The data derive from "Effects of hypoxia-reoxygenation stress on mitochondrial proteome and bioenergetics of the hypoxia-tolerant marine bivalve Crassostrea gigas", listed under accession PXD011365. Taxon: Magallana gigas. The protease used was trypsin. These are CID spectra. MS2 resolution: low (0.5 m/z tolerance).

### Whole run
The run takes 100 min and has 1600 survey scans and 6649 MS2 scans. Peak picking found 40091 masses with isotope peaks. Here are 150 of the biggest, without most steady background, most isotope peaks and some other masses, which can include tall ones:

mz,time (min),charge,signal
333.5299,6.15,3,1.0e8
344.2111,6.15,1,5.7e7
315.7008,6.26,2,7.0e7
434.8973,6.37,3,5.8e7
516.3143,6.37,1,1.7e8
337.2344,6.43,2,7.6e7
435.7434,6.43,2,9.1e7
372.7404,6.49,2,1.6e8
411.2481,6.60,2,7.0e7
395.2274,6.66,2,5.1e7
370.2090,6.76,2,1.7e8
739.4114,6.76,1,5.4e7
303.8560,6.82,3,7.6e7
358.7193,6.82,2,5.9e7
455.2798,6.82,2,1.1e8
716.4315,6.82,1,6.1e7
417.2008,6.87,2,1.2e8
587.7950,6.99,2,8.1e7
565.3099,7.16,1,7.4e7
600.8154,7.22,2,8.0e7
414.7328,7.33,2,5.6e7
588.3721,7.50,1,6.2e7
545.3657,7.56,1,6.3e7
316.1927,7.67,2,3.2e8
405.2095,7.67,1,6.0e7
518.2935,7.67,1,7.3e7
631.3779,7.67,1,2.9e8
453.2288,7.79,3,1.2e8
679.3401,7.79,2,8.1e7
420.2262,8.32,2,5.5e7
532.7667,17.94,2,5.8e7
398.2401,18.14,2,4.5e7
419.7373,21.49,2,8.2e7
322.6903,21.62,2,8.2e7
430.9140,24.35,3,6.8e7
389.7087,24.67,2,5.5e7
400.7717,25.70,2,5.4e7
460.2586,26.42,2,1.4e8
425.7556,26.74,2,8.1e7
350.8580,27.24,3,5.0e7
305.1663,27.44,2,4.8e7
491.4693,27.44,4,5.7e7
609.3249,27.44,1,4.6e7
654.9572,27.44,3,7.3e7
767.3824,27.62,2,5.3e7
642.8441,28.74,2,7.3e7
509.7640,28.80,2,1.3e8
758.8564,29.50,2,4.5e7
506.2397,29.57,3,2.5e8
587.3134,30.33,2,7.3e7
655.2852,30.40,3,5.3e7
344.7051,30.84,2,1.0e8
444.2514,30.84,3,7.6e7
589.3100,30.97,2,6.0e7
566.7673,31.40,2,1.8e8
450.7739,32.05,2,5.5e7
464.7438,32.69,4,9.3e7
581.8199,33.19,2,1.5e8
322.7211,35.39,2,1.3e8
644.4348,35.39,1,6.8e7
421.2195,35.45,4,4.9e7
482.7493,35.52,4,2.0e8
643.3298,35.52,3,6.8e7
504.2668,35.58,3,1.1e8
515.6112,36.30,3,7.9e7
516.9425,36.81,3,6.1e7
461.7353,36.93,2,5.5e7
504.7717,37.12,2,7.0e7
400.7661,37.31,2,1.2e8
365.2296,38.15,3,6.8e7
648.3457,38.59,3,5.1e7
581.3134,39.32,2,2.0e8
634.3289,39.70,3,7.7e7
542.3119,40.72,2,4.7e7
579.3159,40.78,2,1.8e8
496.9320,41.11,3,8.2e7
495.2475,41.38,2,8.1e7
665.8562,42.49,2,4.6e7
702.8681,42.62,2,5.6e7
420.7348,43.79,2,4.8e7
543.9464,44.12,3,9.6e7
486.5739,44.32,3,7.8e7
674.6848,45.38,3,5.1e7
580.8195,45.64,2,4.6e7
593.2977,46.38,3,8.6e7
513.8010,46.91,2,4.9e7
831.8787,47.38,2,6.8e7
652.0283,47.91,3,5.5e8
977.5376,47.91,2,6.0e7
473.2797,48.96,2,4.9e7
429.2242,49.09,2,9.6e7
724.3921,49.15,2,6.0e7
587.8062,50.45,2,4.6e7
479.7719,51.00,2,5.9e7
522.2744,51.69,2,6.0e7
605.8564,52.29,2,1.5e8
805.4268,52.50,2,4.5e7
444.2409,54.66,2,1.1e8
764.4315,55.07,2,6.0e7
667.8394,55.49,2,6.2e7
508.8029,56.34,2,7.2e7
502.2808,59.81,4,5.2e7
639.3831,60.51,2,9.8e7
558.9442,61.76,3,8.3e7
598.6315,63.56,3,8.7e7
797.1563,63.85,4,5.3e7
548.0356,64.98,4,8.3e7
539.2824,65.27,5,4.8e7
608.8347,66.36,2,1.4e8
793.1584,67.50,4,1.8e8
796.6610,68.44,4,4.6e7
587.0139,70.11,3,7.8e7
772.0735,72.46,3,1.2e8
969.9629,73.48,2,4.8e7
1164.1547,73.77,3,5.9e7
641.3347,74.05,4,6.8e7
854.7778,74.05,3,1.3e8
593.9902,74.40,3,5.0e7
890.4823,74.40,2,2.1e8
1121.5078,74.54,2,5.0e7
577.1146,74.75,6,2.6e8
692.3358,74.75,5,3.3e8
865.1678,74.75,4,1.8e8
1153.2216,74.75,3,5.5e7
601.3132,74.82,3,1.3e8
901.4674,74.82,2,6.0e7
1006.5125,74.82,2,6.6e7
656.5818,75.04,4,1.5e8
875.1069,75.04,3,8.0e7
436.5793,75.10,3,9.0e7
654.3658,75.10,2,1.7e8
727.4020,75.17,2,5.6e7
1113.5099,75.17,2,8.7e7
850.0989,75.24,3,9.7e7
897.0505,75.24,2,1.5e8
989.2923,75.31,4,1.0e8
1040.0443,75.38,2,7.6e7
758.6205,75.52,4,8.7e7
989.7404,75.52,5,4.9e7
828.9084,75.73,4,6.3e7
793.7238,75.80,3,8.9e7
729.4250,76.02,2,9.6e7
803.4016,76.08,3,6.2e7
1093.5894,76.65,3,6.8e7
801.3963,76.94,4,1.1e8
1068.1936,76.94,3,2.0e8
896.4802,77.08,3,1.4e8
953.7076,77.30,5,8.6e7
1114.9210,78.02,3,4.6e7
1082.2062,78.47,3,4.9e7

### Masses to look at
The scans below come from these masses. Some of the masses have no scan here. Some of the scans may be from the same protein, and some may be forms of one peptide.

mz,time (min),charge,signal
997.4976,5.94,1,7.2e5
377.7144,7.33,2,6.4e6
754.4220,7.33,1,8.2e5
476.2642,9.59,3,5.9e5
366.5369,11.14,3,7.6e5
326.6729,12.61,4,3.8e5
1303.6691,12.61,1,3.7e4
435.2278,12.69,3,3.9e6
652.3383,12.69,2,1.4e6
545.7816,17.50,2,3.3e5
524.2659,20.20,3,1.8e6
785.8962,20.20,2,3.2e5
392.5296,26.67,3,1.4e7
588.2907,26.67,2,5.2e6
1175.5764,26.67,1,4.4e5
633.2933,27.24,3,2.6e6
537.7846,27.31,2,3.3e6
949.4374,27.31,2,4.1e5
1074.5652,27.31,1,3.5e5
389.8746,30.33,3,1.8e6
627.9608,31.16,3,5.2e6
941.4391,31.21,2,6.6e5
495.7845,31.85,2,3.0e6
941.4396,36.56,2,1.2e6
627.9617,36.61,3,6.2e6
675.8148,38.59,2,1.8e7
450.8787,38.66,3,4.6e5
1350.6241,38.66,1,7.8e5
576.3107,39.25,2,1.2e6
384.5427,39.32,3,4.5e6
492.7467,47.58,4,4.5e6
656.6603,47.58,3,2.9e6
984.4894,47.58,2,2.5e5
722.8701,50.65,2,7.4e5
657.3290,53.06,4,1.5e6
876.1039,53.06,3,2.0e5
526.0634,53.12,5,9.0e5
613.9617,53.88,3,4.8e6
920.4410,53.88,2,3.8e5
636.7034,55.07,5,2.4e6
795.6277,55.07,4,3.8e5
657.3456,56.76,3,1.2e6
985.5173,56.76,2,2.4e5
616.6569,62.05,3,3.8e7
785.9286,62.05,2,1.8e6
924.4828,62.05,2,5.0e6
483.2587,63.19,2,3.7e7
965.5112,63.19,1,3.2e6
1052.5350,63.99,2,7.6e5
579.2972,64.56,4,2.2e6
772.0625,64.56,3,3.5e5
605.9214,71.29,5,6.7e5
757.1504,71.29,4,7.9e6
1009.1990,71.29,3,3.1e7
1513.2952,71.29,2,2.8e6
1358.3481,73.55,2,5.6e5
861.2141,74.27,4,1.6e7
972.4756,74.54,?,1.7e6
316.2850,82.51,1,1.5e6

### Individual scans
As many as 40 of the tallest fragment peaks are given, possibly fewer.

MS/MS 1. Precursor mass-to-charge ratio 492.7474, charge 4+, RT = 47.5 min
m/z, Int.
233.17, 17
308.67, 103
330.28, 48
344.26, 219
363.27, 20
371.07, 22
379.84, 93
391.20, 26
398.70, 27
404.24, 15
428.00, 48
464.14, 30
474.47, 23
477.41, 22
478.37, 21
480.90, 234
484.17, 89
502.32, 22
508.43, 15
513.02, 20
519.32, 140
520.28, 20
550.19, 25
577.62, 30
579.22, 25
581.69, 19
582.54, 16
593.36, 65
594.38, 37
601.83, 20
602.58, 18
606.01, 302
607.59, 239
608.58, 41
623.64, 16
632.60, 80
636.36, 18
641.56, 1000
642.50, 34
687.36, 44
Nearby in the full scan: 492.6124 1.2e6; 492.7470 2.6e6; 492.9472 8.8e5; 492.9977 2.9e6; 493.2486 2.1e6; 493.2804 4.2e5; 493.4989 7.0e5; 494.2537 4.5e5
Labelled peaks: 363.27 is y_3 +MGR, 579.22 is y_5 +DT, 513.02 is y_9++, 606.01 is y_11++ +GE, 641.56 is y_12++ +A, 484.17 is y_14+++ +PA, 519.32 is b_4, 308.67 is b_5++ +P, 687.36 is b_6 +A, 344.26 is b_6++, 379.84 is b_7++ +A, 520.28 is b_4 isotope
Putative IDs:
* KFENPAAGEAFVKDTMGR	near certain
Source protein: Hydroxyacyl-coenzyme A dehydrogenase, mitochondrial (CGI_10007699, K1PLM3, Magallana gigas)

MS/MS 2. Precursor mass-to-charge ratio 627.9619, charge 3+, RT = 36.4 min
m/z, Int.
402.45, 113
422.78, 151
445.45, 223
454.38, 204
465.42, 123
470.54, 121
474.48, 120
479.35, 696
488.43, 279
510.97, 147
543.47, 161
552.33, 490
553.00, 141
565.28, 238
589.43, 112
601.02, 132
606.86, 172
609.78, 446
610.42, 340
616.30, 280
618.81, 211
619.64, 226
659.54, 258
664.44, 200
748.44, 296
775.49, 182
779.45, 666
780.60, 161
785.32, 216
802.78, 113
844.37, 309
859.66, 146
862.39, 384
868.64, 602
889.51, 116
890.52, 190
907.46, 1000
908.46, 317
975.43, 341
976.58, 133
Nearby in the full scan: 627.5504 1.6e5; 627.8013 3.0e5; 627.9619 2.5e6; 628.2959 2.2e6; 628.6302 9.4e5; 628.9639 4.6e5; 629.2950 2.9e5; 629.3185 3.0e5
Labelled peaks: 565.28 is y_5, 664.44 is y_6 +V, 779.45 is y_7 +D, 907.46 is y_8 +Q, 454.38 is y_8++, 510.97 is y_9++ +I, 775.49 is b_7, 862.39 is b_8 +S, 975.43 is b_9 +I, 488.43 is b_9++, 552.33 is b_10++ +Q, 609.78 is b_11++ +D, 659.54 is b_12++ +V, 802.78 is b_15++ +DTA, 868.64 is b_16++ +M, 844.37 is b_8-H2O, 422.78 is b_8-H2O++, 479.35 is b_9-H2O++, 543.47 is b_10-H2O++, 601.02 is b_11-H2O++, 780.60 is y_7 isotope, 908.46 is y_8 isotope, 976.58 is b_9 isotope
Putative IDs:
* M[+15.9949]VERGDASIQDVDTAMK	near certain
Source protein: Hydroxyacyl-coenzyme A dehydrogenase, mitochondrial (CGI_10007699, K1PLM3, Magallana gigas)

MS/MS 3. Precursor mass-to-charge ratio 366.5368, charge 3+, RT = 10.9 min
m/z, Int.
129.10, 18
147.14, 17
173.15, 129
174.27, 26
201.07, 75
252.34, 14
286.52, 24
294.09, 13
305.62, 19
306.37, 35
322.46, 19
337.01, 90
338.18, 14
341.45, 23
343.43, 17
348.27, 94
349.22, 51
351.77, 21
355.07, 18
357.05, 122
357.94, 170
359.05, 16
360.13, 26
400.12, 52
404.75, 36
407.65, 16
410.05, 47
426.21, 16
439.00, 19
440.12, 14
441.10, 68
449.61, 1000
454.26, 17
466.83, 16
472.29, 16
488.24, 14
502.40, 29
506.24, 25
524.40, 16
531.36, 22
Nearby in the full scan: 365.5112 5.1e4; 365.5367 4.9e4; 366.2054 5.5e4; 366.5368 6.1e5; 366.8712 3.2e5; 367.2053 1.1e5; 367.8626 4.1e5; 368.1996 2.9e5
Labelled peaks: 449.61 is y_8++, 201.07 is b_2 +SL, 360.13 is y_3-NH3, 173.15 is a_2
Putative IDs:
* SLVNHGIETK	toss-up
Source protein: NAD(+) kinase (CGI_10011101, K1QXJ1, Magallana gigas), if the peptide is right

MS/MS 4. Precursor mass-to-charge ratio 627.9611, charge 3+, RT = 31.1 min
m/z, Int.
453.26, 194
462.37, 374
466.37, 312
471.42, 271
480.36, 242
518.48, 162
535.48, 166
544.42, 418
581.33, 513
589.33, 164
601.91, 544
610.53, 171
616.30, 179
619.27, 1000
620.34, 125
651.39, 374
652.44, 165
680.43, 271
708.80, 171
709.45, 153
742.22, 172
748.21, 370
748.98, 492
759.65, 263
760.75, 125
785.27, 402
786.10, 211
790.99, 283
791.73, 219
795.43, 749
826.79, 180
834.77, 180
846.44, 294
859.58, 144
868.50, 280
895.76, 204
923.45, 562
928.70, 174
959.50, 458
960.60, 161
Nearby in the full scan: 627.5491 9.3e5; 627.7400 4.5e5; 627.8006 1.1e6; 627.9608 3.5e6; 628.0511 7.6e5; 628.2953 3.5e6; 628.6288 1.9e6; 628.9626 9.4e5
Labelled peaks: 466.37 is y_4, 581.33 is y_5 +D, 680.43 is y_6 +V, 795.43 is y_7 +D, 923.45 is y_8 +Q, 462.37 is y_8++, 826.79 is y_15++, 846.44 is b_8, 959.50 is b_9 +I, 480.36 is b_9++, 544.42 is b_10++ +Q, 601.91 is b_11++ +D, 651.39 is b_12++ +V, 708.80 is b_13++ +D, 759.65 is b_14++ +T, 868.50 is b_16++ +AM[+15.9949], 471.42 is b_9-H2O++, 535.48 is b_10-H2O++, 859.58 is b_16-H2O++, 960.60 is b_9 isotope
Putative IDs:
* MVERGDASIQDVDTAM[+15.9949]K	near certain
Source protein: Hydroxyacyl-coenzyme A dehydrogenase, mitochondrial (CGI_10007699, K1PLM3, Magallana gigas)

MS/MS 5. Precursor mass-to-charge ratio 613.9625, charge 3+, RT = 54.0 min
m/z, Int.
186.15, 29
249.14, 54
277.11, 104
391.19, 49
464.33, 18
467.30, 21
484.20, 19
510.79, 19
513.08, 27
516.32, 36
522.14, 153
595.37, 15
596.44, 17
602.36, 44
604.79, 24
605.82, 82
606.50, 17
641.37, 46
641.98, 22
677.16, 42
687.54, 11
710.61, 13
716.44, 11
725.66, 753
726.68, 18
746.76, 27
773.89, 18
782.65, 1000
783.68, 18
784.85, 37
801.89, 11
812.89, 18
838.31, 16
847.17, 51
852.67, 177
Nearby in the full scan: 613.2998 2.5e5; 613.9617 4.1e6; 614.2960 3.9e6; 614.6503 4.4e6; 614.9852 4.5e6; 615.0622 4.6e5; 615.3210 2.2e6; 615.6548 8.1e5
Against scan 1, this peptide measures about 128.09 Da lighter. Recurring here: that scan's y_9++, y_11++ and y_12++. Moved by the same mass: scan 1's b_4 to 391.19 (b_3 here).
Labelled peaks: 513.08 is y_9++, 605.82 is y_11++ +GE, 641.37 is y_12++ +A, 677.16 is y_13++ +A, 725.66 is y_14++ +P, 782.65 is y_15++ +N, 522.14 is y_15+++, 847.17 is y_16++ +E, 277.11 is b_2 +FE, 391.19 is b_3 +N, 249.14 is a_2, 602.36 is a_6
Putative IDs:
* FENPAAGEAFVKDTMGR	near certain
Source protein: Hydroxyacyl-coenzyme A dehydrogenase, mitochondrial (CGI_10007699, K1PLM3, Magallana gigas)

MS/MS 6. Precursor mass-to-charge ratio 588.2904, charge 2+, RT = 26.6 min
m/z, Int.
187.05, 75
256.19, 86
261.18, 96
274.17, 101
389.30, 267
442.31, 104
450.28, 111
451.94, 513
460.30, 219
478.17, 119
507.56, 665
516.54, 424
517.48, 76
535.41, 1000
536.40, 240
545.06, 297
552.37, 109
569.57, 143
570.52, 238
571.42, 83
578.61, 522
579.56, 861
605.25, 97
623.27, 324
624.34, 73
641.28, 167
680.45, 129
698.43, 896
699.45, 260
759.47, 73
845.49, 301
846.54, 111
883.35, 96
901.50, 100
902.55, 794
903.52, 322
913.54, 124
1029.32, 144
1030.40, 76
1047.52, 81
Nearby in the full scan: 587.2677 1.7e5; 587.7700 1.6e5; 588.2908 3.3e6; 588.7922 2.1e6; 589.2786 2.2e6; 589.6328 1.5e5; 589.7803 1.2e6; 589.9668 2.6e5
Labelled peaks: 535.41 is y_4, 698.43 is y_5 +Y, 845.49 is y_6 +F, 902.55 is y_7 +G, 451.94 is y_7++, 516.54 is y_8++ +E, 545.06 is y_9++ +G, 274.17 is b_3 +SGE, 478.17 is b_5 +GF, 641.28 is b_6 +Y, 901.50 is b_8 +PY, 680.45 is y_5-H2O, 256.19 is b_3-H2O, 460.30 is b_5-H2O, 623.27 is b_6-H2O, 883.35 is b_8-H2O, 450.28 is a_5, 579.56 is prec-H2O++, 536.40 is y_4 isotope, 624.34 is b_6-H2O isotope, 699.45 is y_5 isotope, 846.54 is y_6 isotope, 903.52 is y_7 isotope
Putative IDs:
* SGEGFYPYKK	near certain
Source protein: Hydroxyacyl-coenzyme A dehydrogenase, mitochondrial (CGI_10007699, K1PLM3, Magallana gigas)

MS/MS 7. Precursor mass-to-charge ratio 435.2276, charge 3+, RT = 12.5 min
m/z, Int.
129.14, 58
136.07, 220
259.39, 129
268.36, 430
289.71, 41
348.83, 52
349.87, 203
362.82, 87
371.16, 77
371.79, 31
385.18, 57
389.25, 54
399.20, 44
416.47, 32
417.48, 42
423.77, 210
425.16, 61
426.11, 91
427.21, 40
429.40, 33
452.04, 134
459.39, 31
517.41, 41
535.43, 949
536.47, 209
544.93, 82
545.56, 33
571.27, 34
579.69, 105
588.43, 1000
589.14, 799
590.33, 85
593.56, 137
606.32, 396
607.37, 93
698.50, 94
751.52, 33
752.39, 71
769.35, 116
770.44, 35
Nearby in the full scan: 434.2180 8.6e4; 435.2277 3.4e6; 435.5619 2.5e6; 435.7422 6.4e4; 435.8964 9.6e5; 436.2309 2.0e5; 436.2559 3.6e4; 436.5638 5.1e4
Compared with scan 6, this peptide measures about 128.09 Da heavier. Recurring here: scan 6's y_4, y_5, y_7++ and y_9++. Moved by the same mass: scan 6's b_5 to 606.32 (b_6 here), b_6 to 769.35 (b_7 here).
Labelled peaks: 535.43 is y_4, 268.36 is y_4++, 698.50 is y_5 +Y, 349.87 is y_5++, 452.04 is y_7++ +GF, 544.93 is y_9++ +GE, 588.43 is y_10++ +S, 459.39 is b_5, 606.32 is b_6 +F, 769.35 is b_7 +Y, 517.41 is y_4-H2O, 752.39 is b_7-NH3, 579.69 is b_10++ or y_10-H2O++, 429.40 is prec-H2O+++, 136.07 is immonium Y, 536.47 is y_4 isotope, 607.37 is b_6 isotope, 770.44 is b_7 isotope
Putative IDs:
* KSGEGFYPYKK	near certain
Source protein: Hydroxyacyl-coenzyme A dehydrogenase, mitochondrial (CGI_10007699, K1PLM3, Magallana gigas)

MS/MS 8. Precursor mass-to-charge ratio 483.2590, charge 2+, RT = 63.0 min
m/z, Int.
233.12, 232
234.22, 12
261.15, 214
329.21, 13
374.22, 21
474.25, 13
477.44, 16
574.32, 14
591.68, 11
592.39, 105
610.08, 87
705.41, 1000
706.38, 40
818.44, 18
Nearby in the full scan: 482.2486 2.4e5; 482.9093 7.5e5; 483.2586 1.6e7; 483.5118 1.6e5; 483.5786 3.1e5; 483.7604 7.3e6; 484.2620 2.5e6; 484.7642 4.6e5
Labelled peaks: 592.39 is y_5, 705.41 is y_6 +L, 261.15 is b_2 +FI, 374.22 is b_3 +L, 574.32 is y_5-H2O, 233.12 is a_2, 706.38 is y_6 isotope
Putative IDs:
* FILDGWSK	near certain
Source protein: Hydroxyacyl-coenzyme A dehydrogenase, mitochondrial (CGI_10007699, K1PLM3, Magallana gigas)

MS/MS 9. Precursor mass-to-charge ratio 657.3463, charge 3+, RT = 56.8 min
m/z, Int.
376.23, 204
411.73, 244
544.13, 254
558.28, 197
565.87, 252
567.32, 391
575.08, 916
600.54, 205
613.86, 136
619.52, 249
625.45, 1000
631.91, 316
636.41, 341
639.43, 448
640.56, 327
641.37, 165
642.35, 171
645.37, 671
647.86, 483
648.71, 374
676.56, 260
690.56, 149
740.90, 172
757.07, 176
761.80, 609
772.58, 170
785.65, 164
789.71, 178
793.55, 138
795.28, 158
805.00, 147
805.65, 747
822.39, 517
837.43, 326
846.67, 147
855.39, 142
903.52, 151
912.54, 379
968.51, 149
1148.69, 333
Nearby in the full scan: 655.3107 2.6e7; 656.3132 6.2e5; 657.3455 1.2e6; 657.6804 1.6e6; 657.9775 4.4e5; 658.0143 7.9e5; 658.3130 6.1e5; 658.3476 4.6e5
Labelled peaks: 619.52 is y_5, 690.56 is y_6 +A, 837.43 is y_7 +F, 1148.69 is y_10 +PLT, 575.08 is y_10++, 376.23 is b_8++, 822.39 is b_9 +A, 411.73 is b_9++, 567.32 is b_12++ +PLT, 676.56 is b_14++ +FA, 740.90 is b_15++ +E, 912.54 is b_18++ +TEL, 565.87 is y_10-H2O++, 636.41 is b_7-H2O, 558.28 is b_12-H2O++, 631.91 is b_13-H2O++, 903.52 is b_18-H2O++
Putative IDs:
* HLTSGSAPAPLTFAETELK	very likely
Source protein: ADF-H domain-containing protein (A0A8W8LX72, Magallana gigas)

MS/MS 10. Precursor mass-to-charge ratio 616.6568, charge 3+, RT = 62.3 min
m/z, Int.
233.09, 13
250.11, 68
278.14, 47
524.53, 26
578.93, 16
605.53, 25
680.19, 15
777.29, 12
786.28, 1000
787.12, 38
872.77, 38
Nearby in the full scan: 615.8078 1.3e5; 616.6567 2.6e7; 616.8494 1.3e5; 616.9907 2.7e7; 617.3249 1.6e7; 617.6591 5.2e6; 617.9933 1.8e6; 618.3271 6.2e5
Labelled peaks: 786.28 is y_14++, 524.53 is y_14+++, 278.14 is b_2 +NY, 250.11 is a_2
Putative IDs:
* NYPDNPLFKPSSLLDK	toss-up
Source protein: Hydroxyacyl-coenzyme A dehydrogenase, mitochondrial (CGI_10007699, K1PLM3, Magallana gigas), if the peptide is right

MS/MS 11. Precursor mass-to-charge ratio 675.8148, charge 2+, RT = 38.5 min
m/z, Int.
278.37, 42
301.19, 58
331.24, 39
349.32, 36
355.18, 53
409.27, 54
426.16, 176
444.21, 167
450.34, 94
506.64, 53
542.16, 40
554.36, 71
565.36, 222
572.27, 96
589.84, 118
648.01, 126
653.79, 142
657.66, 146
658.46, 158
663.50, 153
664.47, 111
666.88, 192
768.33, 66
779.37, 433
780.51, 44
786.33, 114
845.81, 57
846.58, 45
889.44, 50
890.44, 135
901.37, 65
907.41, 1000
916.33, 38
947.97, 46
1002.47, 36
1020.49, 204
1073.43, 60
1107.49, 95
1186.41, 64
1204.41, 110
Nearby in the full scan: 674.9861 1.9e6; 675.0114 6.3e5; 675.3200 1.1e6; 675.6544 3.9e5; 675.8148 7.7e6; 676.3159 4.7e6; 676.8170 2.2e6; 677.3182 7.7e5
Against scan 2, this peptide measures about 531.25 Da lighter. Shared peaks include that scan's y_5, y_7 and y_8. Moved by the same mass: that scan's b_9 to 444.21 (b_5 here).
Labelled peaks: 349.32 is y_3 +AMK, 450.34 is y_4 +T, 565.36 is y_5 +D, 779.37 is y_7 +DV, 907.41 is y_8 +Q, 1020.49 is y_9 +I, 1107.49 is y_10 +S, 589.84 is y_11++ +A, 444.21 is b_5, 572.27 is b_6 +Q, 786.33 is b_8 +DV, 901.37 is b_9 +D, 1073.43 is b_11 +TA, 1204.41 is b_12 +M, 889.44 is y_8-H2O, 890.44 is y_8-NH3, 426.16 is b_5-H2O, 768.33 is b_8-H2O, 1186.41 is b_12-H2O, 666.88 is prec-H2O++, 780.51 is y_7 isotope
Putative IDs:
* GDASIQDVDTAMK	near certain
Source protein: Hydroxyacyl-coenzyme A dehydrogenase, mitochondrial (CGI_10007699, K1PLM3, Magallana gigas)

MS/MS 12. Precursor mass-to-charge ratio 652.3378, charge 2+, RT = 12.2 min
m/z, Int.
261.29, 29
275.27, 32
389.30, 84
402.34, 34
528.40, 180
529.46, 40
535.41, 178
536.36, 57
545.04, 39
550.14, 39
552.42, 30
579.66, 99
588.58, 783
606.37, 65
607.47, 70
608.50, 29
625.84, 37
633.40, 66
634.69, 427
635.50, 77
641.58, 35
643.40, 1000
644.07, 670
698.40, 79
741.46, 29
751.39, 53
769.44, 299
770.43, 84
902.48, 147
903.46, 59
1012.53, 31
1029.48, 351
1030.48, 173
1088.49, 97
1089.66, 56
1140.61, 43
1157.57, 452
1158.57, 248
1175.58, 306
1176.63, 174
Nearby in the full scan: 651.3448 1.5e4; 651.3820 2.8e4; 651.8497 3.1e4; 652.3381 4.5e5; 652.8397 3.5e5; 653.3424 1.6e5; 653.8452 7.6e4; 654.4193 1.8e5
Same neutral mass as scan 7, in a different charge state and at about the same time. Shared peaks include scan 7's b_6, b_7, y_4, y_5 and y_10++.
Labelled peaks: 275.27 is y_2 +KK, 535.41 is y_4 +PY, 698.40 is y_5 +Y, 902.48 is y_7 +GF, 1088.49 is y_9 +GE, 1175.58 is y_10 +S, 588.58 is y_10++, 402.34 is b_4, 606.37 is b_6 +GF, 769.44 is b_7 +Y, 1029.48 is b_9 +PY, 1157.57 is b_10 +K, 751.39 is b_7-H2O, 1012.53 is b_9-NH3, 1140.61 is b_10-NH3, 741.46 is a_7, 643.40 is prec-H2O++, 536.36 is y_4 isotope, 770.43 is b_7 isotope, 903.46 is y_7 isotope, 1030.48 is b_9 isotope, 1089.66 is y_9 isotope, 1176.63 is y_10 isotope
Putative IDs:
* KSGEGFYPYKK	near certain
Source protein: Hydroxyacyl-coenzyme A dehydrogenase, mitochondrial (CGI_10007699, K1PLM3, Magallana gigas)

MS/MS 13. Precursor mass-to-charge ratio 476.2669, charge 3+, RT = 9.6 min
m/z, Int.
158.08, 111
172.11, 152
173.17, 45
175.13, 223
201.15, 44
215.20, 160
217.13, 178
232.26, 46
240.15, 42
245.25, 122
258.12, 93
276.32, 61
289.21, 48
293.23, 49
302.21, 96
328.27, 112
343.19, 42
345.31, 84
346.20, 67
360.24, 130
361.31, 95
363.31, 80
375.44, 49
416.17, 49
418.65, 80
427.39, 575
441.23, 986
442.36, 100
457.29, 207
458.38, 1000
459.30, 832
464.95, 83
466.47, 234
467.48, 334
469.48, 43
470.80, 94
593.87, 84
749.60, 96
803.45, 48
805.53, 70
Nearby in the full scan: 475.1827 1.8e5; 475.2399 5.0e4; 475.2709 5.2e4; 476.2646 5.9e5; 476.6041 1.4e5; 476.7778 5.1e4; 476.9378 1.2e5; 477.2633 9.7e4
Labelled peaks: nothing assigned
Putative IDs: unknown

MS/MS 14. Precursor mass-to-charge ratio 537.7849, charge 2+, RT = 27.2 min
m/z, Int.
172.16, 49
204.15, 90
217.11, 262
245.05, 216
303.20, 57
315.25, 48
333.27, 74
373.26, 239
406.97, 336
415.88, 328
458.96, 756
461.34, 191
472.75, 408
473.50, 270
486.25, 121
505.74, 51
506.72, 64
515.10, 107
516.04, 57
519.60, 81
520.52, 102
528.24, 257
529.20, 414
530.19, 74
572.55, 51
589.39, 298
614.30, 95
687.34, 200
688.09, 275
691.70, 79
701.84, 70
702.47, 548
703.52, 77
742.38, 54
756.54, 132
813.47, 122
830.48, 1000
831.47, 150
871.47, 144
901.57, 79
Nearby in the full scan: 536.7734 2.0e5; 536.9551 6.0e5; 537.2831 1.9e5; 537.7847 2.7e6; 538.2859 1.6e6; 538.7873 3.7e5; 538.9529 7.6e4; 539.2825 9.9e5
Labelled peaks: 204.15 is y_2 +GK, 333.27 is y_3 +E, 461.34 is y_4 +Q, 589.39 is y_5 +Q, 702.47 is y_6 +L, 830.48 is y_7 +Q, 415.88 is y_7++, 472.75 is y_8++ +I, 245.05 is b_2 +MI, 373.26 is b_3 +Q, 486.25 is b_4 +L, 614.30 is b_5 +Q, 742.38 is b_6 +Q, 871.47 is b_7 +E, 315.25 is y_3-H2O, 813.47 is y_7-NH3, 406.97 is y_7-H2O++, 217.11 is a_2, 529.20 is prec-H2O++, 703.52 is y_6 isotope, 831.47 is y_7 isotope
Putative IDs:
* MIQLQQEGK	near certain
Source protein: 15-oxoprostaglandin 13-reductase (A0A8W8NEH6, Magallana gigas)

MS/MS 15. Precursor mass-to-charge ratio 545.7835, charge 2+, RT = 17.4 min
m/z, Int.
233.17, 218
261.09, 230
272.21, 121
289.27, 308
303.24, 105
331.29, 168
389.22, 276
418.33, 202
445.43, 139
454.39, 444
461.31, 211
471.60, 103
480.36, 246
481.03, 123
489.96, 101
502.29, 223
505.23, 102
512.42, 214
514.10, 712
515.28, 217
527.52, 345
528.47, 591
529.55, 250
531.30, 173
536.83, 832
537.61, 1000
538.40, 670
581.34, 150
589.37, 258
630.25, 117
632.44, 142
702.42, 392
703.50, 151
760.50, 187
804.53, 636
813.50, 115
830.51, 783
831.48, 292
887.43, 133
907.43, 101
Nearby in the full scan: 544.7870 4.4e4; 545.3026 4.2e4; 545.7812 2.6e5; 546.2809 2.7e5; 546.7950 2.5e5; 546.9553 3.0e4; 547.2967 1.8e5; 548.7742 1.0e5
Relative to scan 14, the neutral mass is about 16.00 Da heavier. Shared peaks include that scan's y_4, y_5, y_6 and y_7. Moved by the same mass: that scan's b_2 to 261.09, b_3 to 389.22, b_4 to 502.29, b_5 to 630.25, b_7 to 887.43.
Labelled peaks: 461.31 is y_4, 589.37 is y_5 +Q, 702.42 is y_6 +L, 830.51 is y_7 +Q, 261.09 is b_2 +M[+15.9949]I, 389.22 is b_3 +Q, 502.29 is b_4 +L, 630.25 is b_5 +Q, 887.43 is b_7 +QE, 233.17 is a_2, 536.83 is prec-H2O++, 537.61 is prec-NH3++, 703.50 is y_6 isotope, 831.48 is y_7 isotope
Putative IDs:
* M[+15.9949]IQLQQEGK	near certain
Source protein: 15-oxoprostaglandin 13-reductase (A0A8W8NEH6, Magallana gigas)

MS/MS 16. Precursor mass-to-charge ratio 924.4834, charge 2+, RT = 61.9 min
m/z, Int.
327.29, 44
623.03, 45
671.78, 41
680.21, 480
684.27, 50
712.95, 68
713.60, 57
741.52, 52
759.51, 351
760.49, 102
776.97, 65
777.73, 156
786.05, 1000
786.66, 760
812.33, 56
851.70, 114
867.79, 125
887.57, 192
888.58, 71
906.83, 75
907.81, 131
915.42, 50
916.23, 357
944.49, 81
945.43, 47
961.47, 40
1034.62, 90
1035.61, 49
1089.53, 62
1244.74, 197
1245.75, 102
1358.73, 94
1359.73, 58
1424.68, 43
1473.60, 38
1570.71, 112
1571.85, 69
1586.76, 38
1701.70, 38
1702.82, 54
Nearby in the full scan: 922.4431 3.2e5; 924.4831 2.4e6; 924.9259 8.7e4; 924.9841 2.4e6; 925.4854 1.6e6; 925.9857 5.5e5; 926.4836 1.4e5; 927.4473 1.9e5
Labelled peaks: 759.51 is y_7, 887.57 is y_8 +K, 1034.62 is y_9 +F, 1244.74 is y_11 +PL, 623.03 is y_11++, 1358.73 is y_12 +N, 680.21 is y_12++, 1570.71 is y_14 +PD, 786.05 is y_14++, 867.79 is y_15++ +Y, 961.47 is b_8, 1089.53 is b_9 +K, 1586.76 is b_14, 851.70 is b_15++ +D, 741.52 is y_7-H2O, 776.97 is y_14-H2O++, 684.27 is b_6-NH3, 944.49 is b_8-NH3, 915.42 is prec-H2O++, 760.49 is y_7 isotope, 888.58 is y_8 isotope, 945.43 is b_8-NH3 isotope, 1035.61 is y_9 isotope, 1245.75 is y_11 isotope, 1359.73 is y_12 isotope, 1571.85 is y_14 isotope
Putative IDs:
* NYPDNPLFKPSSLLDK	near certain
Source protein: Hydroxyacyl-coenzyme A dehydrogenase, mitochondrial (CGI_10007699, K1PLM3, Magallana gigas)

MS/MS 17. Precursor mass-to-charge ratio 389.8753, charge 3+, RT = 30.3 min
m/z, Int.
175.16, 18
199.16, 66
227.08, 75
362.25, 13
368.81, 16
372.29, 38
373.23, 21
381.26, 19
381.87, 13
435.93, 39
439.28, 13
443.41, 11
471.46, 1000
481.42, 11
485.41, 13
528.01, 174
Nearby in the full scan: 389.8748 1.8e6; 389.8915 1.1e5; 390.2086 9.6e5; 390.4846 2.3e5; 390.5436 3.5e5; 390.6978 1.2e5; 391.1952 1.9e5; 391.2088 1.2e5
Labelled peaks: 435.93 is y_7++, 471.46 is y_8++ +A, 528.01 is y_9++ +L, 227.08 is b_2 +LL, 199.16 is a_2
Putative IDs:
* LLAFGKDM[+15.9949]EK	near certain
Source protein: Hydroxyacyl-coenzyme A dehydrogenase, mitochondrial (CGI_10007699, K1PLM3, Magallana gigas)

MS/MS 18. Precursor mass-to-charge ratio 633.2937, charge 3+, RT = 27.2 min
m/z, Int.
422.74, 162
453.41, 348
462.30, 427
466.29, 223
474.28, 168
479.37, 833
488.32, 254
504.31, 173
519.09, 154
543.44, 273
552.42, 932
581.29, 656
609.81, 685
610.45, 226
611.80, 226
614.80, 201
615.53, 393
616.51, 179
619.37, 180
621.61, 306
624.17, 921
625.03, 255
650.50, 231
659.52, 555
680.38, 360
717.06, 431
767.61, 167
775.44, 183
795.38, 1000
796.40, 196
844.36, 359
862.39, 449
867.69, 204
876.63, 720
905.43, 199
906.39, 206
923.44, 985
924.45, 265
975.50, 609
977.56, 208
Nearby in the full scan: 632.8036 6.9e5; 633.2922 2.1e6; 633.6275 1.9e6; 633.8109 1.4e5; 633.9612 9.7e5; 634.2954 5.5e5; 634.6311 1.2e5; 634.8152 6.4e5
Relative to scan 2, this peptide measures about 16.00 Da heavier. Recurring here: that scan's b_7, b_8, b_9, b_9++, b_10++, b_11++ and b_12++. Shifted by that mass, divided by the ion's charge: scan 2's b_16++ to 876.63, y_5 to 581.29, y_6 to 680.38, y_7 to 795.38, y_8 to 923.44.
Labelled peaks: 466.29 is y_4, 581.29 is y_5 +D, 680.38 is y_6 +V, 795.38 is y_7 +D, 923.44 is y_8 +Q, 462.30 is y_8++, 519.09 is y_9++ +I, 775.44 is b_7, 862.39 is b_8 +S, 975.50 is b_9 +I, 488.32 is b_9++, 552.42 is b_10++ +Q, 609.81 is b_11++ +D, 659.52 is b_12++ +V, 717.06 is b_13++ +D, 767.61 is b_14++ +T, 876.63 is b_16++ +AM[+15.9949], 905.43 is y_8-H2O, 906.39 is y_8-NH3, 422.74 is b_8-H2O++, 543.44 is b_10-H2O++, 650.50 is b_12-H2O++, 504.31 is a_4, 796.40 is y_7 isotope, 924.45 is y_8 isotope
Putative IDs:
* M[+15.9949]VERGDASIQDVDTAM[+15.9949]K	near certain
Source protein: Hydroxyacyl-coenzyme A dehydrogenase, mitochondrial (CGI_10007699, K1PLM3, Magallana gigas)

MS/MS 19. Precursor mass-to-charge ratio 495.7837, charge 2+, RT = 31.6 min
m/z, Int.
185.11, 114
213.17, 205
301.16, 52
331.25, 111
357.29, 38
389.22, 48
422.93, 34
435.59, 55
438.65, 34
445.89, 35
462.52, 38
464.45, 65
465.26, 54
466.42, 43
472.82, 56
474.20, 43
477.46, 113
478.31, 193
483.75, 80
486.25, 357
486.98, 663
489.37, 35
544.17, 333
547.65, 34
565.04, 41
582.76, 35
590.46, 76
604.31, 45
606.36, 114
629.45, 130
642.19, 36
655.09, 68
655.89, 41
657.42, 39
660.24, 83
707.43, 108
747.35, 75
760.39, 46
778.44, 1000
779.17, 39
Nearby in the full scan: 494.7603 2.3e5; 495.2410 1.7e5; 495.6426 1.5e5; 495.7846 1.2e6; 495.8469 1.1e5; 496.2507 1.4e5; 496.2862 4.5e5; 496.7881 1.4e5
Labelled peaks: 331.25 is y_3 +SPK, 478.31 is y_4 +F, 606.36 is y_5 +Q, 707.43 is y_6 +T, 778.44 is y_7 +A, 213.17 is b_2 +LV, 747.35 is b_7, 760.39 is y_7-H2O, 185.11 is a_2, 357.29 is a_4, 486.98 is prec-H2O++
Putative IDs:
* LVATQFSPK	near certain
Source protein: 15-oxoprostaglandin 13-reductase (A0A8W8NEH6, Magallana gigas)

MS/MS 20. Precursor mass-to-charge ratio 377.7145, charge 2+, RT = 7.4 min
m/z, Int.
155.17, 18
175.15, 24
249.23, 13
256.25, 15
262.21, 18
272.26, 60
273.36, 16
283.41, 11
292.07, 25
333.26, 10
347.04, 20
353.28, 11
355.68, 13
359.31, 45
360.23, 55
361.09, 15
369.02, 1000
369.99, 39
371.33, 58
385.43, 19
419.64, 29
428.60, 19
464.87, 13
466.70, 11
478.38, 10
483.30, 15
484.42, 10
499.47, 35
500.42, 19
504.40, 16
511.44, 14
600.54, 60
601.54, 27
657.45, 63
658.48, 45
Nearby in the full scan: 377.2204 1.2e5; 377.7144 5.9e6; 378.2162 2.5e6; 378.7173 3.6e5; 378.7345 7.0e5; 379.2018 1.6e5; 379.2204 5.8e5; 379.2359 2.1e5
Labelled peaks: 175.15 is y_1 +R, 272.26 is y_2 +P, 499.47 is y_4 +NL, 600.54 is y_5 +T, 657.45 is y_6 +G, 369.02 is prec-H2O++, 601.54 is y_5 isotope
Putative IDs:
* PGTNLPR	near certain
Source protein: 15-oxoprostaglandin 13-reductase (A0A8W8NEH6, Magallana gigas)

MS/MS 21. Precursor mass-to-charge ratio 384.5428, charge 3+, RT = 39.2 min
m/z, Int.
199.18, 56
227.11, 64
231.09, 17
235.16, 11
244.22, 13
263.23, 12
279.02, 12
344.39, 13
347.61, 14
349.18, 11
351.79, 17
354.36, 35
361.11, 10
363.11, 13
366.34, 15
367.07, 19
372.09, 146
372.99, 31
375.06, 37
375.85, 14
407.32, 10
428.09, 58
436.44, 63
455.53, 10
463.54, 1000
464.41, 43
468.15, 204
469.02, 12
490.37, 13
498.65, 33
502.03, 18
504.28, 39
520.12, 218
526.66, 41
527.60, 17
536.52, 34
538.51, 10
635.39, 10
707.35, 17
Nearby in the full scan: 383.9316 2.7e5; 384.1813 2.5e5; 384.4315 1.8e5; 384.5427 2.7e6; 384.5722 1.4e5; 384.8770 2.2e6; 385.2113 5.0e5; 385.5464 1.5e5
Relative to scan 17, this peptide measures about 16.00 Da lighter. Recurring here: scan 17's b_2. Moved by the same mass, divided by the ion's charge: scan 17's y_8++ to 463.54, y_9++ to 520.12.
Labelled peaks: 354.36 is y_6++, 463.54 is y_8++ +AF, 520.12 is y_9++ +L, 227.11 is b_2 +LL, 504.28 is y_4-H2O, 199.18 is a_2
Putative IDs:
* LLAFGKDMEK	near certain
Source protein: Hydroxyacyl-coenzyme A dehydrogenase, mitochondrial (CGI_10007699, K1PLM3, Magallana gigas)

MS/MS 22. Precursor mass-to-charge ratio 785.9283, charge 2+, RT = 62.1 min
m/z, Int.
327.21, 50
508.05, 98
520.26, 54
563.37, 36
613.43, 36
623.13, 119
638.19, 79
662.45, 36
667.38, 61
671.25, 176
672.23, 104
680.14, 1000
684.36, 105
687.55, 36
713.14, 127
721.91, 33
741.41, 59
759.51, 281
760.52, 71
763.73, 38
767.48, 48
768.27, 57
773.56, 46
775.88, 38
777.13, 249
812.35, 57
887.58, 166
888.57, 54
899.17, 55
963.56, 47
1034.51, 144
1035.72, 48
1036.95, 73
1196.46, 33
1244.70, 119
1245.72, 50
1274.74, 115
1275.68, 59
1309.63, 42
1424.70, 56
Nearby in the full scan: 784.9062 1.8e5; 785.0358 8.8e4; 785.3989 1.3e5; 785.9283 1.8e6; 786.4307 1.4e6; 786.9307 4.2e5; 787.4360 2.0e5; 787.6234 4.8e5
Against scan 16, the neutral mass is about 277.11 Da lighter. The two peak together, so the shorter may have broken off the longer in the ion source. The peaks in common include that scan's y_7, y_8, y_9, y_11, y_11++ and y_12++. Moved by the same mass, divided by the ion's charge: that scan's b_8 to 684.36 (b_6 here), b_9 to 812.35 (b_7 here), b_14 to 1309.63 (b_12 here), b_15++ to 713.14 (b_13++ here).
Labelled peaks: 662.45 is y_6, 759.51 is y_7 +P, 887.58 is y_8 +K, 1034.51 is y_9 +F, 1244.70 is y_11 +PL, 623.13 is y_11++, 680.14 is y_12++ +N, 327.21 is b_3 +PDN, 684.36 is b_6 +PLF, 812.35 is b_7 +K, 1196.46 is b_11, 1309.63 is b_12 +L, 1424.70 is b_13 +D, 713.14 is b_13++, 741.41 is y_7-H2O, 520.26 is b_5-NH3, 667.38 is b_6-NH3, 777.13 is prec-H2O++, 760.52 is y_7 isotope, 888.57 is y_8 isotope, 1245.72 is y_11 isotope
Putative IDs:
* PDNPLFKPSSLLDK	near certain
Source protein: Hydroxyacyl-coenzyme A dehydrogenase, mitochondrial (CGI_10007699, K1PLM3, Magallana gigas)

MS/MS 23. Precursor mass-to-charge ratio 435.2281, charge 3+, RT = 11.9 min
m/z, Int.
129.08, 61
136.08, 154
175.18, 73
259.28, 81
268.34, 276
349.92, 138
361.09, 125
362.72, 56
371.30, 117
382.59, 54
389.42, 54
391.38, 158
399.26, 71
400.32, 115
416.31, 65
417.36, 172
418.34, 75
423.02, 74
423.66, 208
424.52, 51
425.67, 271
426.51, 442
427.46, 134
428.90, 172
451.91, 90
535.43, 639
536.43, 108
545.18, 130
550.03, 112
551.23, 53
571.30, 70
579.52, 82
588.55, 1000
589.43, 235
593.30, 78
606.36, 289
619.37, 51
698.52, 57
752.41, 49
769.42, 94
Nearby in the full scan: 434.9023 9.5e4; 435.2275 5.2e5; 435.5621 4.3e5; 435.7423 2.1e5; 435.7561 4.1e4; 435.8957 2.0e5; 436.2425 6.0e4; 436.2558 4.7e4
The same neutral mass as scan 12, at another charge and at about the same time. The peaks in common include that scan's b_6, b_7, y_4, y_5 and y_10++.
Labelled peaks: 535.43 is y_4, 268.34 is y_4++, 698.52 is y_5 +Y, 349.92 is y_5++, 423.66 is y_6++ +F, 451.91 is y_7++ +G, 545.18 is y_9++ +GE, 588.55 is y_10++ +S, 606.36 is b_6, 769.42 is b_7 +Y, 752.41 is b_7-NH3, 579.52 is b_10++ or y_10-H2O++, 136.08 is immonium Y, 536.43 is y_4 isotope
Putative IDs:
* KSGEGFYPYKK	near certain
Source protein: Hydroxyacyl-coenzyme A dehydrogenase, mitochondrial (CGI_10007699, K1PLM3, Magallana gigas)

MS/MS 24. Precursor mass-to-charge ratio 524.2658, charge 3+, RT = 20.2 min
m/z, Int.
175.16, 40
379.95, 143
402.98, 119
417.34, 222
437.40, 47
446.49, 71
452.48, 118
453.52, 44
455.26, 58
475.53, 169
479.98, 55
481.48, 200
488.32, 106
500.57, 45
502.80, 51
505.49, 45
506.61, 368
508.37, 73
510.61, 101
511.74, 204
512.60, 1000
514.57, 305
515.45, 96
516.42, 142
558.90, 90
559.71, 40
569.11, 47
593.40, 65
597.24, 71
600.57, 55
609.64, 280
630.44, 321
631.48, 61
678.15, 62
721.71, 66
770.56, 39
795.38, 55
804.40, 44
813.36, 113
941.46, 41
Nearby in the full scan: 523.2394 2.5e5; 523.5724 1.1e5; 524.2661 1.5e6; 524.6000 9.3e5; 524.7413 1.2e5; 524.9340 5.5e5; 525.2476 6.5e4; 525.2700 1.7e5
Labelled peaks: 175.16 is y_1 +R, 417.34 is y_3 +LE, 516.42 is y_4 +V, 630.44 is y_5 +N, 437.40 is y_7++ +DK, 558.90 is y_10++ +AAT, 609.64 is y_11++ +T, 678.15 is y_12++ +H, 452.48 is y_12+++, 721.71 is y_13++ +S, 481.48 is y_13+++, 455.26 is b_4, 597.24 is b_6 +AA, 813.36 is b_8 +TD, 941.46 is b_9 +K, 514.57 is y_9-H2O++, 600.57 is y_11-H2O++, 508.37 is b_5-H2O, 795.38 is b_8-H2O, 631.48 is y_5 isotope
Putative IDs:
* [+42.0106]-SSHTAATDKNVLER	near certain
Source protein: Glutamine synthetase (A0A8W8L021, Magallana gigas)

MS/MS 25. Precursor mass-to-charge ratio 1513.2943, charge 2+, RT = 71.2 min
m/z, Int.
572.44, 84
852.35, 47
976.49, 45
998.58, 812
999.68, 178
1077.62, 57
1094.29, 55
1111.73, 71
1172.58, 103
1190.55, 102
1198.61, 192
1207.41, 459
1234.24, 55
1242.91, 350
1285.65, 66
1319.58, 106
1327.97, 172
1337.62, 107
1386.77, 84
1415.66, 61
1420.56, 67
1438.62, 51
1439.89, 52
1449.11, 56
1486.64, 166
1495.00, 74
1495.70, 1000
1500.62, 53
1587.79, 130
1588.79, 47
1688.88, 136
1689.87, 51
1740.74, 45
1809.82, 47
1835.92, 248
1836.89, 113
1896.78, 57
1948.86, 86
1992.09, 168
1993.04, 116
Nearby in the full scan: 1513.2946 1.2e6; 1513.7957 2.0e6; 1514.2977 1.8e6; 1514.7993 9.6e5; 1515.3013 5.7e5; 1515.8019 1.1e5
Labelled peaks: 572.44 is y_6, 998.58 is y_10, 1111.73 is y_11 +I, 1198.61 is y_12 +S, 1285.65 is y_13 +S, 1386.77 is y_14 +T, 1587.79 is y_16 +SN, 1688.88 is y_17 +T, 1835.92 is y_18 +F, 1948.86 is y_19 +I, 1094.29 is y_21++ +HT, 1207.41 is y_23++ +PE, 1242.91 is y_24++ +A, 1327.97 is y_26++ +AV, 976.49 is b_9, 1077.62 is b_10 +T, 1190.55 is b_11 +I, 1337.62 is b_12 +F, 1438.62 is b_13 +T, 1740.74 is b_16 +SNT, 1439.89 is y_28-H2O++, 1172.58 is b_11-H2O, 1319.58 is b_12-H2O, 1420.56 is b_13-H2O, 1809.82 is b_17-H2O, 1896.78 is b_18-H2O, 999.68 is y_10 isotope, 1588.79 is y_16 isotope, 1689.87 is y_17 isotope, 1836.89 is y_18 isotope
Putative IDs:
* ELEAVAPEHTIFTSNTSSIPITDIAVAAK	near certain
Source protein: Hydroxyacyl-coenzyme A dehydrogenase, mitochondrial (CGI_10007699, K1PLM3, Magallana gigas)

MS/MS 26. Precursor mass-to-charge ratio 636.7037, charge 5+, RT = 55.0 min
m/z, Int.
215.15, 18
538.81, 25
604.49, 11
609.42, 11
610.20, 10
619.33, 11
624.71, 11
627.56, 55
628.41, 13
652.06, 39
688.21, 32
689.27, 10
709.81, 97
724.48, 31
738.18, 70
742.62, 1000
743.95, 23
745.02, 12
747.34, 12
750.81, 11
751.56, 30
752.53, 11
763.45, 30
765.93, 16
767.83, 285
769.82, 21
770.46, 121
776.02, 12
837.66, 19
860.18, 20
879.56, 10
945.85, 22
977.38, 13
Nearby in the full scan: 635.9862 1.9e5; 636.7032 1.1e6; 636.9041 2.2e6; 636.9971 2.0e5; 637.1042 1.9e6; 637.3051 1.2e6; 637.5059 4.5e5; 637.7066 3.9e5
Labelled peaks: 652.06 is y_15+++, 767.83 is b_20+++
Putative IDs:
* ITMSGIHENDEPIELHDQQLQFYEHR	very likely
Source protein: NAD(+) kinase (CGI_10011101, K1QXJ1, Magallana gigas)

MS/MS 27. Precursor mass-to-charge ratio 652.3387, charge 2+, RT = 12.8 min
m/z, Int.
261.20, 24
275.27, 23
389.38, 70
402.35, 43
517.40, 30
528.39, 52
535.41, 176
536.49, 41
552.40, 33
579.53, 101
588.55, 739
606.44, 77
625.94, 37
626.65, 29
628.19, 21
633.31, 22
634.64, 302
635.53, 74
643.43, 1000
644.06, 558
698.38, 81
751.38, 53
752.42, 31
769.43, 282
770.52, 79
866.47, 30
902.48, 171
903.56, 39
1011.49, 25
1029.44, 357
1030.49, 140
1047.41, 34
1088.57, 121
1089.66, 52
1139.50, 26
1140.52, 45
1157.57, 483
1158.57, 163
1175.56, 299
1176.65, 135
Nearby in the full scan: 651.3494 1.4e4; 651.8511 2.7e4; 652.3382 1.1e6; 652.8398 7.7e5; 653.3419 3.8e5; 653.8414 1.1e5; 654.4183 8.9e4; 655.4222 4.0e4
The same neutral mass as scan 23, in a different charge state. Recurring here: that scan's b_6, b_7, y_4, y_5 and y_10++.
Labelled peaks: 275.27 is y_2 +KK, 535.41 is y_4 +PY, 698.38 is y_5 +Y, 902.48 is y_7 +GF, 1088.57 is y_9 +GE, 1175.56 is y_10 +S, 588.55 is y_10++, 402.35 is b_4, 606.44 is b_6 +GF, 769.43 is b_7 +Y, 866.47 is b_8 +P, 1029.44 is b_9 +Y, 1157.57 is b_10 +K, 517.40 is y_4-H2O, 751.38 is b_7-H2O, 1011.49 is b_9-H2O, 1139.50 is b_10-H2O, 1140.52 is b_10-NH3, 579.53 is b_10++ or y_10-H2O++, 643.43 is prec-H2O++, 536.49 is y_4 isotope, 770.52 is b_7 isotope, 903.56 is y_7 isotope, 1030.49 is b_9 isotope, 1089.66 is y_9 isotope, 1176.65 is y_10 isotope
Putative IDs:
* KSGEGFYPYKK	near certain
Source protein: Hydroxyacyl-coenzyme A dehydrogenase, mitochondrial (CGI_10007699, K1PLM3, Magallana gigas)

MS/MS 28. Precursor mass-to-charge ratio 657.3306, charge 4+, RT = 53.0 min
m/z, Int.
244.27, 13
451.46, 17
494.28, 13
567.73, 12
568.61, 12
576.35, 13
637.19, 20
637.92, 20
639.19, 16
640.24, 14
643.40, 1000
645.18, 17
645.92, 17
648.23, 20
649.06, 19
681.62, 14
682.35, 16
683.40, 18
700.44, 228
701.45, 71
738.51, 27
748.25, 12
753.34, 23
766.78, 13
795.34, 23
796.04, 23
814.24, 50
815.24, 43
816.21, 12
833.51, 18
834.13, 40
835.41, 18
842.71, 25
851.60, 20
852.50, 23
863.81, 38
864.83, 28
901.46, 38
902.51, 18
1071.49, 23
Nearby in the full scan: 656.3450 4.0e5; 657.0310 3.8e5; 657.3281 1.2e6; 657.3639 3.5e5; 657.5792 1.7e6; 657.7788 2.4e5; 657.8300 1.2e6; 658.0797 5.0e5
Labelled peaks: 738.51 is y_6, 901.46 is y_7 +Y, 851.60 is y_14++, 643.40 is y_16+++ +PK, 796.04 is y_20+++, 700.44 is b_6, 814.24 is b_14++, 863.81 is b_15++ +V, 795.34 is b_20+++, 842.71 is y_14-H2O++, 701.45 is b_6 isotope, 902.51 is y_7 isotope
Putative IDs:
* KLEVDDPKELSEENVYDEIHPK	very likely
Source protein: ADF-H domain-containing protein (A0A8W8LX72, Magallana gigas)

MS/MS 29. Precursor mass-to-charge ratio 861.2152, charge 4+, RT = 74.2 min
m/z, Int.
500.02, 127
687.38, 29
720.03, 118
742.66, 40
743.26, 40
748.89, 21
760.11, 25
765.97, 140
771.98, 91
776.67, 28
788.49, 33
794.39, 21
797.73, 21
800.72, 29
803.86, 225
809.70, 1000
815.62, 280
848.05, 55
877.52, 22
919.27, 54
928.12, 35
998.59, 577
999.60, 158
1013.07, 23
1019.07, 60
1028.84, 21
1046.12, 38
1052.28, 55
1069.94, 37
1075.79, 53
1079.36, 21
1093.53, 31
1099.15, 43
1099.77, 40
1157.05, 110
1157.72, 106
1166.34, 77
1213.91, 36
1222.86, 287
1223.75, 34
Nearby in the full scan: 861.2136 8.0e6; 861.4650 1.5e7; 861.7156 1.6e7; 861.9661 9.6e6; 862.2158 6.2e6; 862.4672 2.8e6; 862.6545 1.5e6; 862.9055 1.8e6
Labelled peaks: 687.38 is y_7, 998.59 is y_10 +PIT, 500.02 is y_10++, 794.39 is y_16++, 803.86 is b_14++, 877.52 is b_15++ +F, 928.12 is b_16++ +T, 720.03 is b_19+++ +SNT, 1166.34 is b_21++ +SS, 1222.86 is b_22++ +I, 815.62 is b_22+++, 1157.05 is b_21-H2O++, 809.70 is b_22-H2O+++, 999.60 is y_10 isotope
Putative IDs:
* LFRELEAVAPEHTIFTSNTSSIPITDIAVAAK	very likely
Source protein: Hydroxyacyl-coenzyme A dehydrogenase, mitochondrial (CGI_10007699, K1PLM3, Magallana gigas)

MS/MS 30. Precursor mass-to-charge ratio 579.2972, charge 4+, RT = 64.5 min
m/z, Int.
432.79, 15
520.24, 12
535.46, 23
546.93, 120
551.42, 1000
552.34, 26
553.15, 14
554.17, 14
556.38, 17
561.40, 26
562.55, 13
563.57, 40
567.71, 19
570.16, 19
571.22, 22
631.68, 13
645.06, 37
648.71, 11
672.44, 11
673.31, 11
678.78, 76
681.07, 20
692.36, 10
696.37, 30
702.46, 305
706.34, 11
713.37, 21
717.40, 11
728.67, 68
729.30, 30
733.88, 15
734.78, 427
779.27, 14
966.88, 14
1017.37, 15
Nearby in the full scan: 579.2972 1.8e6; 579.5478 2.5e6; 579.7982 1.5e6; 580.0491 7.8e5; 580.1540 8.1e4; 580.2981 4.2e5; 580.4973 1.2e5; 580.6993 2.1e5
Labelled peaks: 702.46 is y_19+++, 734.78 is y_20+++ +P, 729.30 is a_8
Putative IDs:
* IPATSDATFDKLLAFGKDM[+15.9949]EK	very likely
Source protein: Hydroxyacyl-coenzyme A dehydrogenase, mitochondrial (CGI_10007699, K1PLM3, Magallana gigas)

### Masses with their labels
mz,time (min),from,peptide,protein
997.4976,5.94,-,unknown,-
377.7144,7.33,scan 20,PGTNLPR,15-oxoprostaglandin 13-reductase (A0A8W8NEH6)
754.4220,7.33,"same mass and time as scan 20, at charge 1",PGTNLPR,15-oxoprostaglandin 13-reductase (A0A8W8NEH6)
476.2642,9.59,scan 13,unknown,-
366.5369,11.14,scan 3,SLVNHGIETK (uncertain),"NAD(+) kinase (K1QXJ1), if the peptide is right"
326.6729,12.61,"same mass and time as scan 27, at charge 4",KSGEGFYPYKK,"Hydroxyacyl-coenzyme A dehydrogenase, mitochondrial (K1PLM3)"
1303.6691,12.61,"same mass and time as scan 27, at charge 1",KSGEGFYPYKK,"Hydroxyacyl-coenzyme A dehydrogenase, mitochondrial (K1PLM3)"
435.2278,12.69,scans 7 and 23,KSGEGFYPYKK,"Hydroxyacyl-coenzyme A dehydrogenase, mitochondrial (K1PLM3)"
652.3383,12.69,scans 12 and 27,KSGEGFYPYKK,"Hydroxyacyl-coenzyme A dehydrogenase, mitochondrial (K1PLM3)"
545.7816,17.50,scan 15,M[+15.9949]IQLQQEGK,15-oxoprostaglandin 13-reductase (A0A8W8NEH6)
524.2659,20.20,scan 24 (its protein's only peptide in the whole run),[+42.0106]-SSHTAATDKNVLER,Glutamine synthetase (A0A8W8L021) (rests on one peptide)
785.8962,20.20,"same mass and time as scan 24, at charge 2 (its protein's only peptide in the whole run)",[+42.0106]-SSHTAATDKNVLER,Glutamine synthetase (A0A8W8L021) (rests on one peptide)
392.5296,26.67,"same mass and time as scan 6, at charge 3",SGEGFYPYKK,"Hydroxyacyl-coenzyme A dehydrogenase, mitochondrial (K1PLM3)"
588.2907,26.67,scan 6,SGEGFYPYKK,"Hydroxyacyl-coenzyme A dehydrogenase, mitochondrial (K1PLM3)"
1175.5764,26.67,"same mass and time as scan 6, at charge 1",SGEGFYPYKK,"Hydroxyacyl-coenzyme A dehydrogenase, mitochondrial (K1PLM3)"
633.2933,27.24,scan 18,M[+15.9949]VERGDASIQDVDTAM[+15.9949]K,"Hydroxyacyl-coenzyme A dehydrogenase, mitochondrial (K1PLM3)"
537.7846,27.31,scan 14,MIQLQQEGK,15-oxoprostaglandin 13-reductase (A0A8W8NEH6)
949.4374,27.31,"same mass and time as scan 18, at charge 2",M[+15.9949]VERGDASIQDVDTAM[+15.9949]K,"Hydroxyacyl-coenzyme A dehydrogenase, mitochondrial (K1PLM3)"
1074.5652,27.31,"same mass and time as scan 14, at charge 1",MIQLQQEGK,15-oxoprostaglandin 13-reductase (A0A8W8NEH6)
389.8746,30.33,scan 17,LLAFGKDM[+15.9949]EK,"Hydroxyacyl-coenzyme A dehydrogenase, mitochondrial (K1PLM3)"
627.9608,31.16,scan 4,MVERGDASIQDVDTAM[+15.9949]K,"Hydroxyacyl-coenzyme A dehydrogenase, mitochondrial (K1PLM3)"
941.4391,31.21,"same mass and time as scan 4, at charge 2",MVERGDASIQDVDTAM[+15.9949]K,"Hydroxyacyl-coenzyme A dehydrogenase, mitochondrial (K1PLM3)"
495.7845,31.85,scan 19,LVATQFSPK,15-oxoprostaglandin 13-reductase (A0A8W8NEH6)
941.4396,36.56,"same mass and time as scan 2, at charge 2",M[+15.9949]VERGDASIQDVDTAMK,"Hydroxyacyl-coenzyme A dehydrogenase, mitochondrial (K1PLM3)"
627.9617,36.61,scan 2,M[+15.9949]VERGDASIQDVDTAMK,"Hydroxyacyl-coenzyme A dehydrogenase, mitochondrial (K1PLM3)"
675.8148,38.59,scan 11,GDASIQDVDTAMK,"Hydroxyacyl-coenzyme A dehydrogenase, mitochondrial (K1PLM3)"
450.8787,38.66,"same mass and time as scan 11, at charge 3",GDASIQDVDTAMK,"Hydroxyacyl-coenzyme A dehydrogenase, mitochondrial (K1PLM3)"
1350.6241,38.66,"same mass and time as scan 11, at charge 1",GDASIQDVDTAMK,"Hydroxyacyl-coenzyme A dehydrogenase, mitochondrial (K1PLM3)"
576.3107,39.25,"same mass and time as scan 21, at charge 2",LLAFGKDMEK,"Hydroxyacyl-coenzyme A dehydrogenase, mitochondrial (K1PLM3)"
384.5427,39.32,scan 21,LLAFGKDMEK,"Hydroxyacyl-coenzyme A dehydrogenase, mitochondrial (K1PLM3)"
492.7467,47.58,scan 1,KFENPAAGEAFVKDTMGR,"Hydroxyacyl-coenzyme A dehydrogenase, mitochondrial (K1PLM3)"
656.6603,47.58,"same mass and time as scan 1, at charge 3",KFENPAAGEAFVKDTMGR,"Hydroxyacyl-coenzyme A dehydrogenase, mitochondrial (K1PLM3)"
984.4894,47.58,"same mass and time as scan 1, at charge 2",KFENPAAGEAFVKDTMGR,"Hydroxyacyl-coenzyme A dehydrogenase, mitochondrial (K1PLM3)"
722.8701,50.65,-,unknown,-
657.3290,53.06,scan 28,KLEVDDPKELSEENVYDEIHPK,ADF-H domain-containing protein (A0A8W8LX72)
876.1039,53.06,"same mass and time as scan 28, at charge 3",KLEVDDPKELSEENVYDEIHPK,ADF-H domain-containing protein (A0A8W8LX72)
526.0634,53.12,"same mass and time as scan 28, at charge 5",KLEVDDPKELSEENVYDEIHPK,ADF-H domain-containing protein (A0A8W8LX72)
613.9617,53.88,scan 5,FENPAAGEAFVKDTMGR,"Hydroxyacyl-coenzyme A dehydrogenase, mitochondrial (K1PLM3)"
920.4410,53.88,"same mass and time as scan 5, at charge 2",FENPAAGEAFVKDTMGR,"Hydroxyacyl-coenzyme A dehydrogenase, mitochondrial (K1PLM3)"
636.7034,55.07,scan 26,ITMSGIHENDEPIELHDQQLQFYEHR,NAD(+) kinase (K1QXJ1)
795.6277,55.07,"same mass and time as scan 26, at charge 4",ITMSGIHENDEPIELHDQQLQFYEHR,NAD(+) kinase (K1QXJ1)
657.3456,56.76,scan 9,HLTSGSAPAPLTFAETELK,ADF-H domain-containing protein (A0A8W8LX72)
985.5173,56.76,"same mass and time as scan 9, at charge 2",HLTSGSAPAPLTFAETELK,ADF-H domain-containing protein (A0A8W8LX72)
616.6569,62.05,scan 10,NYPDNPLFKPSSLLDK (uncertain),"Hydroxyacyl-coenzyme A dehydrogenase, mitochondrial (K1PLM3), if the peptide is right"
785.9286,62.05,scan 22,PDNPLFKPSSLLDK,"Hydroxyacyl-coenzyme A dehydrogenase, mitochondrial (K1PLM3)"
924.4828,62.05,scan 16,NYPDNPLFKPSSLLDK,"Hydroxyacyl-coenzyme A dehydrogenase, mitochondrial (K1PLM3)"
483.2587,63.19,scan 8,FILDGWSK,"Hydroxyacyl-coenzyme A dehydrogenase, mitochondrial (K1PLM3)"
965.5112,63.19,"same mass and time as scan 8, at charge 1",FILDGWSK,"Hydroxyacyl-coenzyme A dehydrogenase, mitochondrial (K1PLM3)"
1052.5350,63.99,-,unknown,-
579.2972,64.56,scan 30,IPATSDATFDKLLAFGKDM[+15.9949]EK,"Hydroxyacyl-coenzyme A dehydrogenase, mitochondrial (K1PLM3)"
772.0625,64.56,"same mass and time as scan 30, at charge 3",IPATSDATFDKLLAFGKDM[+15.9949]EK,"Hydroxyacyl-coenzyme A dehydrogenase, mitochondrial (K1PLM3)"
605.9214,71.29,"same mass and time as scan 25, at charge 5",ELEAVAPEHTIFTSNTSSIPITDIAVAAK,"Hydroxyacyl-coenzyme A dehydrogenase, mitochondrial (K1PLM3)"
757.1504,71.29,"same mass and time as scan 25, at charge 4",ELEAVAPEHTIFTSNTSSIPITDIAVAAK,"Hydroxyacyl-coenzyme A dehydrogenase, mitochondrial (K1PLM3)"
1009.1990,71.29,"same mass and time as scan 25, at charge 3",ELEAVAPEHTIFTSNTSSIPITDIAVAAK,"Hydroxyacyl-coenzyme A dehydrogenase, mitochondrial (K1PLM3)"
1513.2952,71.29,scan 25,ELEAVAPEHTIFTSNTSSIPITDIAVAAK,"Hydroxyacyl-coenzyme A dehydrogenase, mitochondrial (K1PLM3)"
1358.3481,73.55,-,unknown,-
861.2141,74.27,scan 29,LFRELEAVAPEHTIFTSNTSSIPITDIAVAAK,"Hydroxyacyl-coenzyme A dehydrogenase, mitochondrial (K1PLM3)"
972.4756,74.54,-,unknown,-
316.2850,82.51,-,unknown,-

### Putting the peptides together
- Scans 1, 2, 4, 5, 6, 7, 8, 11, 12, 16, 17, 18, 21, 22, 23, 25, 27, 29 and 30: 13 peptides of Hydroxyacyl-coenzyme A dehydrogenase, mitochondrial (CGI_10007699, K1PLM3, Magallana gigas). These scans cover residues 76-93, 124-155, 180-200, 227-243, 266-289 and 299-309 of its 309 residues. Scan 10 may belong here too.
- Scans 9 and 28: 2 peptides of ADF-H domain-containing protein (A0A8W8LX72, Magallana gigas). These scans cover residues 137-155 and 292-313 of its 338 residues.
- Scans 14, 15, 19 and 20: 3 peptides of 15-oxoprostaglandin 13-reductase (A0A8W8NEH6, Magallana gigas). These scans cover residues 2-8, 13-21 and 296-304 of its 354 residues.